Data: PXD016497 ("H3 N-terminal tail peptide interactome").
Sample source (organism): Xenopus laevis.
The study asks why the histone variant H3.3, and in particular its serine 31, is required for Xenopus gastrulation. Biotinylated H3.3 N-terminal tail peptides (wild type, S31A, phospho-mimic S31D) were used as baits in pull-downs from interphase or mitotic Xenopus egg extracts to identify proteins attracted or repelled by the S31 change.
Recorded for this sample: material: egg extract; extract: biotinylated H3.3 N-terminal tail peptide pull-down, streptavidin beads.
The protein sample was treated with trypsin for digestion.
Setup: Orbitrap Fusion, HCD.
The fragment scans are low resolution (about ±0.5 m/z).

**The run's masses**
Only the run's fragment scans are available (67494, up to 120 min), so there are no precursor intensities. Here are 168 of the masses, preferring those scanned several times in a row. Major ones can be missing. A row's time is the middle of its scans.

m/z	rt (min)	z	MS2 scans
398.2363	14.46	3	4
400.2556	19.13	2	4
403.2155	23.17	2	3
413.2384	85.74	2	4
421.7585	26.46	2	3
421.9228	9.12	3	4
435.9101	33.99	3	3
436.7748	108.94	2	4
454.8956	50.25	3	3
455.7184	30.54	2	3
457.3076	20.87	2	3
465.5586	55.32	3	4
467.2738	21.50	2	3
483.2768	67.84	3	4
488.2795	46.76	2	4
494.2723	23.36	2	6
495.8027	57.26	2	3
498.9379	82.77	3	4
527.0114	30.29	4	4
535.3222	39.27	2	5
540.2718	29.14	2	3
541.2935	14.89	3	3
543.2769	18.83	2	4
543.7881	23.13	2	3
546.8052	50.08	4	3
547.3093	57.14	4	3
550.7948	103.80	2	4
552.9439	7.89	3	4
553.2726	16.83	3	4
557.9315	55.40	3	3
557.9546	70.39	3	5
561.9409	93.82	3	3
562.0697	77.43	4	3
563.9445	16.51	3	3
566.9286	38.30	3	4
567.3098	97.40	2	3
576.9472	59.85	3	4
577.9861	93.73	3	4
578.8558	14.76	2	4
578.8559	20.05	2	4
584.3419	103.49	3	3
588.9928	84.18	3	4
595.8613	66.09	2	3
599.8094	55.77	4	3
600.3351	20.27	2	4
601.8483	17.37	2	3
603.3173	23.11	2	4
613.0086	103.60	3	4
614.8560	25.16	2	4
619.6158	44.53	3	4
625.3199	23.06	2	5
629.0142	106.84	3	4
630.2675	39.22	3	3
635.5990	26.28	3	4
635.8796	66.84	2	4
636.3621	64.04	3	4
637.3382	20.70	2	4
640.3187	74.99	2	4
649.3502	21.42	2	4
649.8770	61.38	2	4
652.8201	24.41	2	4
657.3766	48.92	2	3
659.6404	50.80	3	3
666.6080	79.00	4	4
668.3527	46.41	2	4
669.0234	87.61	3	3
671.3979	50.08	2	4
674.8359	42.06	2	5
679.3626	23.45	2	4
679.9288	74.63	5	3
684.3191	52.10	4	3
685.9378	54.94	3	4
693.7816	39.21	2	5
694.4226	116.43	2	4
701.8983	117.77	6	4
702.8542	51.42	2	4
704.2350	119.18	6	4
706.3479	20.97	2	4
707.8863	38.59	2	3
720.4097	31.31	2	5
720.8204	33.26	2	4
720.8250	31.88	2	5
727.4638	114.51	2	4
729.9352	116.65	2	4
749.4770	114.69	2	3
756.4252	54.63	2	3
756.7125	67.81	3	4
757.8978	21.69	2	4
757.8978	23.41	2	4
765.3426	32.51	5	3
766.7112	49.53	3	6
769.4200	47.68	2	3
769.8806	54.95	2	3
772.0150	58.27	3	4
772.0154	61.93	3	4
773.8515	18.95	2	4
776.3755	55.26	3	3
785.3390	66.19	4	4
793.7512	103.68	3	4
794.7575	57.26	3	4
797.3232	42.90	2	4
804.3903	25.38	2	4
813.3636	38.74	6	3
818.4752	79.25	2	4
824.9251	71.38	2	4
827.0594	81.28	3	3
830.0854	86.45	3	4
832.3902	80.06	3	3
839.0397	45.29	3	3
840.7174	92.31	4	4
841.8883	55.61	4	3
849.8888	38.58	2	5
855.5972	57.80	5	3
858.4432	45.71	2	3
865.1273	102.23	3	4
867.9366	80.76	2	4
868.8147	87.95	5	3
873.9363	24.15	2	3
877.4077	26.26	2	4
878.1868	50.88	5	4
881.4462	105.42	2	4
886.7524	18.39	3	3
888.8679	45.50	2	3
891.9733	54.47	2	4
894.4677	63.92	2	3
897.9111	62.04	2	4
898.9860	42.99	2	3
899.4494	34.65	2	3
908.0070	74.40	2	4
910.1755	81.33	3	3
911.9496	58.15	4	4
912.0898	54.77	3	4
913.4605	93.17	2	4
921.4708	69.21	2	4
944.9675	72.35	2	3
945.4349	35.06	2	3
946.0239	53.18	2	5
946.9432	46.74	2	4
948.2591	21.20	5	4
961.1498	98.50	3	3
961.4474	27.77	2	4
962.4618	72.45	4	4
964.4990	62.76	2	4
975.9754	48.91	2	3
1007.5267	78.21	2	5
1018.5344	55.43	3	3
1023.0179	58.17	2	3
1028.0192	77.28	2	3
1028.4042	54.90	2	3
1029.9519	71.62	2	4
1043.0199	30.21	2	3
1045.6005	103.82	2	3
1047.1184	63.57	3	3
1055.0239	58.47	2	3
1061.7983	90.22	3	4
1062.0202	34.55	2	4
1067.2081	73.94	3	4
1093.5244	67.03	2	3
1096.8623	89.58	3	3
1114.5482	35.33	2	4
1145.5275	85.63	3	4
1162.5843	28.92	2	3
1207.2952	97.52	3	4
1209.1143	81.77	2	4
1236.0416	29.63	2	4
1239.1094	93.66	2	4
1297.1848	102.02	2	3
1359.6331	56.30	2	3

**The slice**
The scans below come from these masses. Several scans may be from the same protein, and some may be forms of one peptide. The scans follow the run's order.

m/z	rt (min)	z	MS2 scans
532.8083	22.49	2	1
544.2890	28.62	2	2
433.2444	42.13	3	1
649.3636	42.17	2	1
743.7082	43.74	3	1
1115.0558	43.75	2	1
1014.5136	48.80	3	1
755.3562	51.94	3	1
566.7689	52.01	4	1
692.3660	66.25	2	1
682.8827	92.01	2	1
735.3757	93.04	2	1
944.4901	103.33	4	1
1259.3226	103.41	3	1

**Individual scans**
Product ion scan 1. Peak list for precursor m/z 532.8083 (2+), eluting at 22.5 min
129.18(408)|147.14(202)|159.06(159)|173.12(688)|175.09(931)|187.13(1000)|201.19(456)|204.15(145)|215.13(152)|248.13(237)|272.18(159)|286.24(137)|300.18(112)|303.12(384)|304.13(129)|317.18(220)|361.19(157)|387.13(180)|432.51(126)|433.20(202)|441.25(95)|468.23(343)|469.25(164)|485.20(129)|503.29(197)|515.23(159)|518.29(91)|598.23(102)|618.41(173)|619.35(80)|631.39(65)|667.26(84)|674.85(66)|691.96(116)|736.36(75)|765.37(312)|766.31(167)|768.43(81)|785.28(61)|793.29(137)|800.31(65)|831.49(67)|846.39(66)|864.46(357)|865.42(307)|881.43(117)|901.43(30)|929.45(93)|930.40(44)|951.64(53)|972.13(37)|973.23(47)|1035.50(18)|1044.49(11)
Putative IDs:
- TVVFDSIRK: 95%
From: Helicase SKI2W (skiv2l.L, A0A8J1LGY7)
Peak labels:
y1-H2O	129.18
y1	147.14
a2	173.12
b2	201.19
a3	272.18
y2-NH3	286.24
b3	300.18
y2	303.12
y4-H2O	485.20
y4	503.29
y5	618.41
y5 isotope	619.35
b6-H2O	631.39
y6	765.37
y6 isotope	766.31
y7-H2O	846.39
y7	864.46
b8-NH3	901.43

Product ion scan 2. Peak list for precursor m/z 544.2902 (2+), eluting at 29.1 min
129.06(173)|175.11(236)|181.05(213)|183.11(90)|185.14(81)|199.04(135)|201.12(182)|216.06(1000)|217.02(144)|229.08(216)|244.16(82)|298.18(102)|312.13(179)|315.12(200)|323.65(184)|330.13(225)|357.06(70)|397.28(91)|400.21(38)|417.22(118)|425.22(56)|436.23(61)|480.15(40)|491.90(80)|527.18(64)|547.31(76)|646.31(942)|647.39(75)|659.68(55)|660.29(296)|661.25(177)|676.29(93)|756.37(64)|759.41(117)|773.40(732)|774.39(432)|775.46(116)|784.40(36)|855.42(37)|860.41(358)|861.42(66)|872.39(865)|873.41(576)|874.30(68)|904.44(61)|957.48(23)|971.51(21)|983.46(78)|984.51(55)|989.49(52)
Putative IDs:
- SQVLNELER: 99%
From: Helicase SKI2W (skiv2l.L, A0A8J1LGY7)
Peak labels:
y1	175.11
b2-NH3	199.04
b2	216.06
b3-NH3	298.18
b3	315.12
y3	417.22
y8-H2O 2+	491.90
y5	660.29
y6	773.40
y6 isotope	774.39
b7	784.40
y7-NH3	855.42
y7	872.39
y7 isotope	873.41
y8-NH3	983.46
y8-NH3 isotope	984.51

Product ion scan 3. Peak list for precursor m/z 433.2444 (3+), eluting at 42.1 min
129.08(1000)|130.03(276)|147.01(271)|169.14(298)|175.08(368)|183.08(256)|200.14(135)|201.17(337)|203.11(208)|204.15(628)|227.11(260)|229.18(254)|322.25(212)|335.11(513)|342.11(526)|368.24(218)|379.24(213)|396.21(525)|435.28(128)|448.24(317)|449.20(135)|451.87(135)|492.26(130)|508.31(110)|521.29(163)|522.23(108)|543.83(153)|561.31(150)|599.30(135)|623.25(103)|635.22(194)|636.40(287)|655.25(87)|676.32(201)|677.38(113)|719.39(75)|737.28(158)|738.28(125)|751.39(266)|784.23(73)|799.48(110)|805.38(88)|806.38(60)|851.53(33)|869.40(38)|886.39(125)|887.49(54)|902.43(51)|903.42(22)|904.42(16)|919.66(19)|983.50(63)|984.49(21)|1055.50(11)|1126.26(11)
Putative IDs:
- KAPVPEDLLMGK: 99%
From: Helicase SKI2W (skiv2l.L, A0A8J1LGY7)
Peak labels:
y1-H2O	129.08
y1	147.01
b2-NH3	183.08
b2	200.14
y2	204.15
y3	335.11
a4	368.24
b4-NH3	379.24
b4	396.21
y4	448.24
y8 2+	451.87
y9-H2O 2+	492.26
y5	561.31
y6	676.32
y6 isotope	677.38
b7-H2O	719.39
b7	737.28
y7	805.38
y8	902.43
y8 isotope	903.42
y9-H2O	983.50

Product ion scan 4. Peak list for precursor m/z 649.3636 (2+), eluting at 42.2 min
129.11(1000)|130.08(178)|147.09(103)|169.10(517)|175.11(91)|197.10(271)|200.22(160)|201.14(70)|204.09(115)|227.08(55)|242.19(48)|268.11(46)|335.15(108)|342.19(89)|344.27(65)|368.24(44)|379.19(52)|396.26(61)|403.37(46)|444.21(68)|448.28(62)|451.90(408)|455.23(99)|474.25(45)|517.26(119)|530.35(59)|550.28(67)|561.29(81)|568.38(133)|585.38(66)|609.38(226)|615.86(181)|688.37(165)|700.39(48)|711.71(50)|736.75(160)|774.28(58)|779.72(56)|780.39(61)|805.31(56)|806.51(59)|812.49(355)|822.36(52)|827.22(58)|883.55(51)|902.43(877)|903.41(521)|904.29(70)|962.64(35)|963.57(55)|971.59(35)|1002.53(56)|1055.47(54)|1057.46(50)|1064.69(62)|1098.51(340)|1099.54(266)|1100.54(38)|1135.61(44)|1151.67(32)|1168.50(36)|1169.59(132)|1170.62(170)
Same neutral mass as scan 3, in a different charge state and at about the same time. The peaks in common include that scan's y1, y2, y3, y4, y5, y7, y8 and y8 2+.
Putative IDs:
- KAPVPEDLLMGK: 99%
From: Helicase SKI2W (skiv2l.L, A0A8J1LGY7)
Peak labels:
y1-H2O	129.11
y1	147.09
b2	200.22
y2	204.09
y3	335.15
a4	368.24
b4-NH3	379.19
b4	396.26
y7 2+	403.37
y4	448.28
y8 2+	451.90
y5	561.29
y11 2+	585.38
y7	805.31
y8	902.43
y8 isotope	903.41
b9	963.57
y10	1098.51
y10 isotope	1099.54
y11	1169.59

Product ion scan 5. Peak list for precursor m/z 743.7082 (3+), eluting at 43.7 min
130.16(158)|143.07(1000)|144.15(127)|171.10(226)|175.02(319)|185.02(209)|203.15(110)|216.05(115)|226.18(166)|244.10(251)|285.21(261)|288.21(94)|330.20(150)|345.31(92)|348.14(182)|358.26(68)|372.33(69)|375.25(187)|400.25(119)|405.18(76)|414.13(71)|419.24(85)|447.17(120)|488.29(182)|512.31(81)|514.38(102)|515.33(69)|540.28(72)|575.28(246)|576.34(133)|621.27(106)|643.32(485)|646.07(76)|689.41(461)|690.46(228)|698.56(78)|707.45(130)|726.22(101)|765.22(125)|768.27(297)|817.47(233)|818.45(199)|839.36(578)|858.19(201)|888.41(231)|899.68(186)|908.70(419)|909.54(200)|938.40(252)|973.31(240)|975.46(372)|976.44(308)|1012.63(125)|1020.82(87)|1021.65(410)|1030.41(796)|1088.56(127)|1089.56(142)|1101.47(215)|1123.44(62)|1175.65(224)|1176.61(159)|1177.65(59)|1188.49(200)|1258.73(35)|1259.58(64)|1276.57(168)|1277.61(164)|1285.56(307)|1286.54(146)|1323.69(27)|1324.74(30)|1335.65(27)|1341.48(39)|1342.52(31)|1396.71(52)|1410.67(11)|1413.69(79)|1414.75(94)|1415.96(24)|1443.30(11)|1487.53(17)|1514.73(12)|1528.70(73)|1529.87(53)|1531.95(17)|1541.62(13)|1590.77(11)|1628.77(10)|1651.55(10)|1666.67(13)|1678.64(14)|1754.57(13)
Putative IDs:
- GINETSVDHTSLSAQNSLSLR: 99%
From: Helicase SKI2W (skiv2l.L, A0A8J1LGY7)
Peak labels:
a2	143.07
b2	171.10
y1	175.02
b3	285.21
y2	288.21
y6 2+	345.31
y3-NH3	358.26
y3	375.25
b4	414.13
y4	488.29
y5	575.28
y6	689.41
y6 isotope	690.46
y14 2+	765.22
y7	817.47
y16 2+	858.19
y8	888.41
y17-H2O 2+	899.68
y17 2+	908.70
y18 2+	973.31
y9	975.46
y19 2+	1030.41
y10	1088.56
b11-H2O	1123.44
y11	1175.65
y11 isotope	1176.61
y12-H2O	1258.73
y12-NH3	1259.58
y12	1276.57
y12 isotope	1277.61
b13-H2O	1323.69
b13-NH3	1324.74
b13	1341.48
b13 isotope	1342.52
y13-NH3	1396.71
y13	1413.69
y14	1528.70
y14 isotope	1529.87

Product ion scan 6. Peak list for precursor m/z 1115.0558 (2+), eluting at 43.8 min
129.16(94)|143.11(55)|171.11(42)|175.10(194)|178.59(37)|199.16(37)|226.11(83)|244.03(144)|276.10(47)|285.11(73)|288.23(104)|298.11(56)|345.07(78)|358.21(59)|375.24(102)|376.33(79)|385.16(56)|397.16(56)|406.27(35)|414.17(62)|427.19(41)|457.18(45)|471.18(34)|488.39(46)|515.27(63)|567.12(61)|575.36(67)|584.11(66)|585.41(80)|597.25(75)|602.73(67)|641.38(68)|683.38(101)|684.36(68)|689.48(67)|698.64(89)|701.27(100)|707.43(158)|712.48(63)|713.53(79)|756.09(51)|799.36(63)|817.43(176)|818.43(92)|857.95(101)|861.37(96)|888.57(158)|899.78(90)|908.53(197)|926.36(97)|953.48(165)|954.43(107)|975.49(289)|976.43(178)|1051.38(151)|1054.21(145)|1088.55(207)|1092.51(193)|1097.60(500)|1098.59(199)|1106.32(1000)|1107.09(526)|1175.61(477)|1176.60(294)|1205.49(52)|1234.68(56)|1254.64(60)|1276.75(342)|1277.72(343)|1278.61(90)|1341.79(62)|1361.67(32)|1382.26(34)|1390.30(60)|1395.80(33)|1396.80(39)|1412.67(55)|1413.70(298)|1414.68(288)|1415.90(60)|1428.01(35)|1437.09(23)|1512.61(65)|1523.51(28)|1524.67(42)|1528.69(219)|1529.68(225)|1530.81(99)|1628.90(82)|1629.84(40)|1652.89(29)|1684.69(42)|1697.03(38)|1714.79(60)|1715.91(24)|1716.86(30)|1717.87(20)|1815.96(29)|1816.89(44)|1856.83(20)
The same neutral mass as scan 5, at another charge and at about the same time. The peaks in common include that scan's y9, y10, y11, y12, y13, y14, y16 2+ and y17 2+.
Putative IDs:
- GINETSVDHTSLSAQNSLSLR: 99%
From: Helicase SKI2W (skiv2l.L, A0A8J1LGY7)
Peak labels:
a2	143.11
b2	171.11
y1	175.10
b3	285.11
y2	288.23
y3-NH3	358.21
y3	375.24
b4-NH3	397.16
b4	414.17
y4-NH3	471.18
y4	488.39
b5	515.27
y5	575.36
b6-H2O	584.11
b7-H2O	683.38
y6	689.48
b7	701.27
y13 2+	707.43
b8-NH3	799.36
y7	817.43
y7 isotope	818.43
y16 2+	857.95
y8	888.57
y17 2+	908.53
b9	953.48
b9 isotope	954.43
y9	975.49
y9 isotope	976.43
y10	1088.55
precursor-H2O 2+	1106.32
y11	1175.61
y11 isotope	1176.60
b12	1254.64
y12	1276.75
y12 isotope	1277.72
y13-H2O	1395.80
b14	1412.67
y13	1413.70
y13 isotope	1414.68
y14	1528.69
y14 isotope	1529.68
y16	1714.79
y16 isotope	1715.91
y17	1815.96

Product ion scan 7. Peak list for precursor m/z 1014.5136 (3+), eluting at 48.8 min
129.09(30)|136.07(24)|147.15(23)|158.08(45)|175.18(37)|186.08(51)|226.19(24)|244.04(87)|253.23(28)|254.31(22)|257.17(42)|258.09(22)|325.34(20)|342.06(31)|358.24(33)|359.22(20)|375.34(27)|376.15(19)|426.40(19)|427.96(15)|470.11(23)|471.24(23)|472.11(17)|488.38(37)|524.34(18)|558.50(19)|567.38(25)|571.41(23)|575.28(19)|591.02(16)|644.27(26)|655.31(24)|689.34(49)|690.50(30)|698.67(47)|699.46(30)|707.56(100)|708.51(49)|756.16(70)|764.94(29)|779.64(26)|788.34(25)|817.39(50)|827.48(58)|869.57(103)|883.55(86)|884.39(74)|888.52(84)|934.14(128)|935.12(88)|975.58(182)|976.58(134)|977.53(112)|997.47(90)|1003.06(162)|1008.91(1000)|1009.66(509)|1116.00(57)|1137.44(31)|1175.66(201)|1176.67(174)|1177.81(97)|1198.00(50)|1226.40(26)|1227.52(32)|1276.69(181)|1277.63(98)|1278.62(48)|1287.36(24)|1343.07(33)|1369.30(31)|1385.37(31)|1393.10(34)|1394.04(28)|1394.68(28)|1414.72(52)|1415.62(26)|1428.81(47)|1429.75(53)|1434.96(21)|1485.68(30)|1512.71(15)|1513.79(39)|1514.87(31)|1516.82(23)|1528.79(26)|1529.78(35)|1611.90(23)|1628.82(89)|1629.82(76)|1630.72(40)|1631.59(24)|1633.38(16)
Relative to scan 5, the neutral mass is about 812.42 Da heavier. The peaks in common include scan 5's y6, y7, y8, y9, y11, y12, y14 and y14 2+.
Putative IDs:
- NAATGELRGINETSVDHTSLSAQNSLSLR: 99%
From: Helicase SKI2W (skiv2l.L, A0A8J1LGY7)
Peak labels:
y1	175.18
b2	186.08
b3	257.17
y3	375.34
y4	488.38
y5	575.28
y6	689.34
y13 2+	707.56
y14 2+	764.94
y7	817.39
b17 2+	883.55
y8	888.52
b18 2+	934.14
y9	975.58
y9 isotope	976.58
precursor-H2O 3+	1008.91
y11	1175.66
y11 isotope	1176.67
y12	1276.69
b14	1414.72
b14 isotope	1415.62
y27 2+	1428.81
b15	1513.79
b15 isotope	1514.87
y14	1528.79
b16	1628.82
b16 isotope	1629.82

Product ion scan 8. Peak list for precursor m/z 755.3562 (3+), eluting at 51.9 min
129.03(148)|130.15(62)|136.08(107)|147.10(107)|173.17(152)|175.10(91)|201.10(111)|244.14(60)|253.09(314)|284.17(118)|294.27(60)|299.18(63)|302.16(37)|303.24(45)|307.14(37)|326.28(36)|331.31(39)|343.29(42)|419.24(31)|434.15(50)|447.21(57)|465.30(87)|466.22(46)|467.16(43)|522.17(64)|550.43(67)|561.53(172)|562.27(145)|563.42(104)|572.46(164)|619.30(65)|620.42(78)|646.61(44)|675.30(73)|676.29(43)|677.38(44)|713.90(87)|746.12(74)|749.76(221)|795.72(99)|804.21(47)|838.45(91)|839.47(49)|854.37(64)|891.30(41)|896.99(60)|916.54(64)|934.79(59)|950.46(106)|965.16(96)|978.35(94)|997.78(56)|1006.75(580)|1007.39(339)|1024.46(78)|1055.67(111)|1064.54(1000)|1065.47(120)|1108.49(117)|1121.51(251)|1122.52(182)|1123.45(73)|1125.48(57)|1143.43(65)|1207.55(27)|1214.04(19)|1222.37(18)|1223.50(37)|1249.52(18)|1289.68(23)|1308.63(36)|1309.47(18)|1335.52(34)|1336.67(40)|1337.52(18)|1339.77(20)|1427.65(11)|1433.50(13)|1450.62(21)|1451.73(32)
Putative IDs:
- HDGSNFRDLTPGEYIQMAGR: 99%
From: Helicase SKI2W (skiv2l.L, A0A8J1LGY7)
Peak labels:
imm Y	136.08
y1	175.10
b2	253.09
y3	303.24
y4	434.15
b8 2+	465.30
y10 2+	561.53
y5	562.27
b10 2+	572.46
y6	675.30
b13 2+	713.90
precursor-H2O 3+	749.76
b14 2+ or y14-NH3 2+	795.72
y14 2+	804.21
y7	838.45
y7 isotope	839.47
y16 2+	934.79
y8-NH3	950.46
y17 2+	978.35
y18 2+	1006.75
y9-NH3	1007.39
y10	1121.51
y10 isotope	1122.52
b10-H2O	1125.48
b10	1143.43
b11-NH3	1223.50
y12	1335.52
y13	1450.62

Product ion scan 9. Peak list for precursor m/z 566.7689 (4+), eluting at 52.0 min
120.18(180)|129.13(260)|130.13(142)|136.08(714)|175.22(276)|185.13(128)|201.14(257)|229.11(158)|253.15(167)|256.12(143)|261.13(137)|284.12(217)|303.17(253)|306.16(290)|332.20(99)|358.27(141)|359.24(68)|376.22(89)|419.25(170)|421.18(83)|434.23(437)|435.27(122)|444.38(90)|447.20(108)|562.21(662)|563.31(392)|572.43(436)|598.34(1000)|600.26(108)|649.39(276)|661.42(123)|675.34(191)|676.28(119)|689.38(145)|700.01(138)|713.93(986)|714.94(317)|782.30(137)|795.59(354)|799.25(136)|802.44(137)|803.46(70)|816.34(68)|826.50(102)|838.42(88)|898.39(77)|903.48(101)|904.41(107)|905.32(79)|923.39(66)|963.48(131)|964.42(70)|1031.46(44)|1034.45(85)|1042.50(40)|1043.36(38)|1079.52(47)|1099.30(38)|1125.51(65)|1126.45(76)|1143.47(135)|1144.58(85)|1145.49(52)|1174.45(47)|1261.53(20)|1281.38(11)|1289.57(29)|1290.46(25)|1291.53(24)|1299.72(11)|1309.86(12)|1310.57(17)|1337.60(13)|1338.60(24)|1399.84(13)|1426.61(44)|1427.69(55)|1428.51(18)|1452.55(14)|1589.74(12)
The same neutral mass as scan 8, at another charge and at about the same time. Recurring here: that scan's b10 2+, b13 2+, y1, y3, y4, y5, y6 and y7.
Putative IDs:
- HDGSNFRDLTPGEYIQMAGR: 99%
From: Helicase SKI2W (skiv2l.L, A0A8J1LGY7)
Peak labels:
imm F	120.18
imm Y	136.08
y1	175.22
b2	253.15
b5 2+	256.12
y3	303.17
y4	434.23
y4 isotope	435.27
y5	562.21
b10 2+	572.43
b12 2+	649.39
y6	675.34
b13 2+	713.93
b14 2+	795.59
y7	838.42
b9	1042.50
b10-H2O	1125.51
b10-NH3	1126.45
b10	1143.47
b10 isotope	1144.58
b13	1426.61
b14	1589.74

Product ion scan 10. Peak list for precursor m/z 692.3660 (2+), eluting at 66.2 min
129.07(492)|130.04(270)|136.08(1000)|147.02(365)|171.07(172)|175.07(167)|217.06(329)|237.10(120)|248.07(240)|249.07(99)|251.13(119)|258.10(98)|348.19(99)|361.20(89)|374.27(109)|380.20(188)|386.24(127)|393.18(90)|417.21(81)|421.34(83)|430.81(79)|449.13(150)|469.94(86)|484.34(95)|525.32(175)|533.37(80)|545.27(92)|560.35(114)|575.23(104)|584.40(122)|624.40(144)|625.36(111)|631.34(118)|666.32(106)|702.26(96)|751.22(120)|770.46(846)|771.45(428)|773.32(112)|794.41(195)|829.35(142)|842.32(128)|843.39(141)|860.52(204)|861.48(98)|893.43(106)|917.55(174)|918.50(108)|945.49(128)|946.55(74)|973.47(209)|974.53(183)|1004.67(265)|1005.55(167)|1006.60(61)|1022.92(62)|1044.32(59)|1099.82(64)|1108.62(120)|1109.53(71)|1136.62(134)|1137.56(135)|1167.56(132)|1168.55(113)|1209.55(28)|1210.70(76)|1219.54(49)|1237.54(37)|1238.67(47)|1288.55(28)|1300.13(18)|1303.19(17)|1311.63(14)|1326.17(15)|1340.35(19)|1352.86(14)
Putative IDs:
- RDIVFAASLYTQ: 95%
From: Helicase SKI2W (skiv2l.L, A0A8J1LGY7)
Peak labels:
a1	129.07
imm Y	136.08
y1	147.02
y2	248.07
y3-H2O	393.18
b8 2+	430.81
b4	484.34
b5	631.34
b6	702.26
b7	773.32
b8-H2O	842.32
b8-NH3	843.39
b8	860.52
b8 isotope	861.48
a9	945.49
b9	973.47
b10	1136.62
y11-H2O	1209.55
y11-NH3	1210.70
b11-H2O	1219.54
b11	1237.54

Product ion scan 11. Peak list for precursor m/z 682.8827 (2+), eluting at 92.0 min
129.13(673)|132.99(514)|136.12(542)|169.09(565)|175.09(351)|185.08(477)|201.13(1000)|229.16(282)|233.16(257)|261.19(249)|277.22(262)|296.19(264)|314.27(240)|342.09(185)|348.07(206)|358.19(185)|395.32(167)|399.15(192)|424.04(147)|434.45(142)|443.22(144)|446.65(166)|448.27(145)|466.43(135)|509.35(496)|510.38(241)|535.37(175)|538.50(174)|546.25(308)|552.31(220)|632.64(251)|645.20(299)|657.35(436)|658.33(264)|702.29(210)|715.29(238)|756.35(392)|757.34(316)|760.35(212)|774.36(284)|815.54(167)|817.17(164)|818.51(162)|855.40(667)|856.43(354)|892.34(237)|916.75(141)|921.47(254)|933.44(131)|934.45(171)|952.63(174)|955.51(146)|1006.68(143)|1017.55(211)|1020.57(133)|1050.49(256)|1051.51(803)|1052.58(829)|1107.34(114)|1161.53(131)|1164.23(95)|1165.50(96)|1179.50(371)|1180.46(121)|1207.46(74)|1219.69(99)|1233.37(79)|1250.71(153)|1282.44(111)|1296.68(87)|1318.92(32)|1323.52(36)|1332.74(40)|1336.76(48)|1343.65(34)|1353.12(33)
Putative IDs:
- EALPVVVFTFSR: 99%
From: Helicase SKI2W (skiv2l.L, A0A8J1LGY7)
Peak labels:
y1	175.09
b2	201.13
b3-H2O	296.19
b3	314.27
y5	657.35
y6	756.35
y7	855.40
y7 isotope	856.43
y9	1051.51

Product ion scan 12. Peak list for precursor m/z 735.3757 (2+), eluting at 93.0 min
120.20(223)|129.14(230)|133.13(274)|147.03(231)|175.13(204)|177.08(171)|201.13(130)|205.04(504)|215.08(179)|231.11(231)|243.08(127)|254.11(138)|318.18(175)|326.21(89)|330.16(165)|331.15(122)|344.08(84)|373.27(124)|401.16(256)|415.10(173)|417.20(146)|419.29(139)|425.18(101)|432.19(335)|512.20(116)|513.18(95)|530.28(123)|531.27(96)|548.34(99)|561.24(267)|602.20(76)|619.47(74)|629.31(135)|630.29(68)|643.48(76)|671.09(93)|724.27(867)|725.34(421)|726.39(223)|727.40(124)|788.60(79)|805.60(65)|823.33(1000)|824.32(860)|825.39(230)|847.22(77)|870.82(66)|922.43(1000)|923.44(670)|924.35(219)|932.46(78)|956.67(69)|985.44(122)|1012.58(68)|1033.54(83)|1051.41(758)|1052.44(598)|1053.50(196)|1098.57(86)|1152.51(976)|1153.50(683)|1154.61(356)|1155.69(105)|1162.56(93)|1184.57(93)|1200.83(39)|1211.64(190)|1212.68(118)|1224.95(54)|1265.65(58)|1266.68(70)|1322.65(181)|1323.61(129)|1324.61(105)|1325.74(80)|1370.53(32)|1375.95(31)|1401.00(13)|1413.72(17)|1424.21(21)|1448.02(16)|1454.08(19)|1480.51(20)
Putative IDs:
- FGLTEVVYEWAR: 99%
From: Helicase SKI2W (skiv2l.L, A0A8J1LGY7)
Peak labels:
y1	175.13
a2	177.08
b2	205.04
b3	318.18
b4-H2O	401.16
y3-NH3	415.10
b4	419.29
y3	432.19
b5-H2O	530.28
b5	548.34
y4	561.24
b6-H2O	629.31
y5	724.27
y5 isotope	725.34
y6	823.33
y7	922.43
y7 isotope	923.44
y8-H2O	1033.54
y8	1051.41
y8 isotope	1052.44
y9	1152.51
y9 isotope	1153.50
y10	1265.65
y11	1322.65
y11 isotope	1323.61

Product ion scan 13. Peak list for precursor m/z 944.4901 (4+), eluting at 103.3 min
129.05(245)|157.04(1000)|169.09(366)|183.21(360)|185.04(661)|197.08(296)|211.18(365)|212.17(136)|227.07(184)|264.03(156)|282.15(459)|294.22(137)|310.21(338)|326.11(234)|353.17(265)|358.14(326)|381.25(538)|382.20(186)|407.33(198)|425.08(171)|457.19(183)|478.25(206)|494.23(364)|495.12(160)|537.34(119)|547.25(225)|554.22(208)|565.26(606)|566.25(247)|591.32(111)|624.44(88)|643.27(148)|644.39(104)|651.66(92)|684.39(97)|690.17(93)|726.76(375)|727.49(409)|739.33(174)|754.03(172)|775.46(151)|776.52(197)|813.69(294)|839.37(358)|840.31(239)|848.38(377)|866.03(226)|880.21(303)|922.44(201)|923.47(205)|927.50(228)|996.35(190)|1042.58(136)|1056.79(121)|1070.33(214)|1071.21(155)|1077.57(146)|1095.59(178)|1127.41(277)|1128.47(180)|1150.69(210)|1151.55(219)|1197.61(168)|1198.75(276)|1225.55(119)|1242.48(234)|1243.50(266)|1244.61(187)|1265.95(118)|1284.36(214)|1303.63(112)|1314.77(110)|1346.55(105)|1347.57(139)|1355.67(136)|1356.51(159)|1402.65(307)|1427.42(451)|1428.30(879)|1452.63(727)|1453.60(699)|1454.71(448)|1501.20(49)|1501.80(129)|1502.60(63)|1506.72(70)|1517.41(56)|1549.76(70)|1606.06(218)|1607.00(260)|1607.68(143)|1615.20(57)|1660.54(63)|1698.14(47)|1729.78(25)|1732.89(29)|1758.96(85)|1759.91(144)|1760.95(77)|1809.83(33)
Putative IDs:
- SPPVLAPLFPEVEVPKEHWAVPLDSNSPVADFYK: 99%
From: Helicase SKI2W (skiv2l.L, A0A8J1LGY7)
Peak labels:
y1-H2O	129.05
a2	157.04
b2	185.04
b3-H2O	264.03
b3	282.15
y2	310.21
a4	353.17
b4	381.25
b4 isotope	382.20
y3	457.19
b5	494.23
b5 isotope	495.12
b6-H2O	547.25
y4-H2O	554.22
b6	565.26
b6 isotope	566.25
b12 2+	624.44
y5	643.27
y13 2+	726.76
b8	775.46
y14 2+	776.52
y7	839.37
y7 isotope	840.31
b9	922.44
b19 2+	1077.57
y10	1127.41
y10 isotope	1128.47
y20 2+	1150.69
y32 3+	1197.61
y11	1242.48
y12	1355.67
y25 2+	1427.42
y13	1452.63
y13 isotope	1453.60
y26 2+	1501.20
b28 2+	1517.41
y28 2+	1606.06
y30 2+	1698.14

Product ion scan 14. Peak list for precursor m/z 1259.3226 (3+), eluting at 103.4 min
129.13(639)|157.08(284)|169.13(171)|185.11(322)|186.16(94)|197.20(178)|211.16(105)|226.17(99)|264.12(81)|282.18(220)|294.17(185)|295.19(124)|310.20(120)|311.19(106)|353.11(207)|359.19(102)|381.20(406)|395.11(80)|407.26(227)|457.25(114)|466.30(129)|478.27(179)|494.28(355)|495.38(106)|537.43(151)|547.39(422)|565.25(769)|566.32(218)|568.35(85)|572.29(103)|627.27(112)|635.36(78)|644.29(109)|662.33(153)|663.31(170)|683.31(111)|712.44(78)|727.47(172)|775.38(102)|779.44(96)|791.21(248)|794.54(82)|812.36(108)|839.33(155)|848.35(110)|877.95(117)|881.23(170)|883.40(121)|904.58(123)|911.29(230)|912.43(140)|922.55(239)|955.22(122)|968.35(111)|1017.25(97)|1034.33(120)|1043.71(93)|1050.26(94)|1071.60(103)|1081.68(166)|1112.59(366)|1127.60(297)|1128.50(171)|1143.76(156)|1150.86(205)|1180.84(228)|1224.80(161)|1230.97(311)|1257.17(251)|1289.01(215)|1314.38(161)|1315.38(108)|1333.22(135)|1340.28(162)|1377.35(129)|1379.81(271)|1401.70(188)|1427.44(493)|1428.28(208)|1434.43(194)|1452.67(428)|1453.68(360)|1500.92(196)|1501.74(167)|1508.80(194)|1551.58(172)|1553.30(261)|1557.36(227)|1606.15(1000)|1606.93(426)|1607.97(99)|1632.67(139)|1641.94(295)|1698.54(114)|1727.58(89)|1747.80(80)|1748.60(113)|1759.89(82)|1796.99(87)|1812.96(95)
Putative IDs:
- SPPVLAPLFPEVEVPKEHWAVPLDSNSPVADFYK picked at isotope +1: 50%
- SPPVLAPLFPEVEVPKEHWAVPLDSN(+0.98)SPVADFYK: 50%
From: Helicase SKI2W (skiv2l.L, A0A8J1LGY7)
Peak labels for the leading candidate:
y1-H2O	129.13
a2	157.08
b2	185.11
b3-H2O	264.12
b3	282.18
y2	310.20
b4	381.20
y3	457.25
a5	466.30
b5	494.28
b5 isotope	495.38
b6-H2O	547.39
b6	565.25
b6 isotope	566.32
y4	572.29
b7	662.33
b19-H2O 3+	712.44
b8 or b21 3+	775.38
y7	839.33
b9	922.55
b20 2+	1112.59
y10	1127.60
y10 isotope	1128.50
y20 2+	1150.86
y23 2+	1314.38
y25 2+	1427.44
y13	1452.67
y13 isotope	1453.68
y26 2+	1500.92
y27 2+	1557.36
y28 2+	1606.15

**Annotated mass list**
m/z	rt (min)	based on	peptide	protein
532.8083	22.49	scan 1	TVVFDSIRK	skiv2l.L
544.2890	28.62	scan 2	SQVLNELER	skiv2l.L
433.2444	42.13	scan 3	KAPVPEDLLMGK	skiv2l.L
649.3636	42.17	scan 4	KAPVPEDLLMGK	skiv2l.L
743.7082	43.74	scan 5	GINETSVDHTSLSAQNSLSLR	skiv2l.L
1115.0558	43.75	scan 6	GINETSVDHTSLSAQNSLSLR	skiv2l.L
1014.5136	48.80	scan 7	NAATGELRGINETSVDHTSLSAQNSLSLR	skiv2l.L
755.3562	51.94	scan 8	HDGSNFRDLTPGEYIQMAGR	skiv2l.L
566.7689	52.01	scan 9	HDGSNFRDLTPGEYIQMAGR	skiv2l.L
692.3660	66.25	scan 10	RDIVFAASLYTQ	skiv2l.L
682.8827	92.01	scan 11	EALPVVVFTFSR	skiv2l.L
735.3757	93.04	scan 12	FGLTEVVYEWAR	skiv2l.L
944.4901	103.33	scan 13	SPPVLAPLFPEVEVPKEHWAVPLDSNSPVADFYK	skiv2l.L
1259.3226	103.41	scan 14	SPPVLAPLFPEVEVPKEHWAVPLDSNSPVADFYK picked at isotope +1 (uncertain)	skiv2l.L

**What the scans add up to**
- Scans 1, 2, 3, 4, 5, 6, 7, 8, 9, 10, 11, 12, 13 and 14: 10 peptides of Helicase SKI2W (skiv2l.L, A0A8J1LGY7). These scans cover residues 110-138, 266-299, 565-576, 675-703, 897-908, 1034-1042, 1170-1181 and 1238-1249 of its 1249 residues.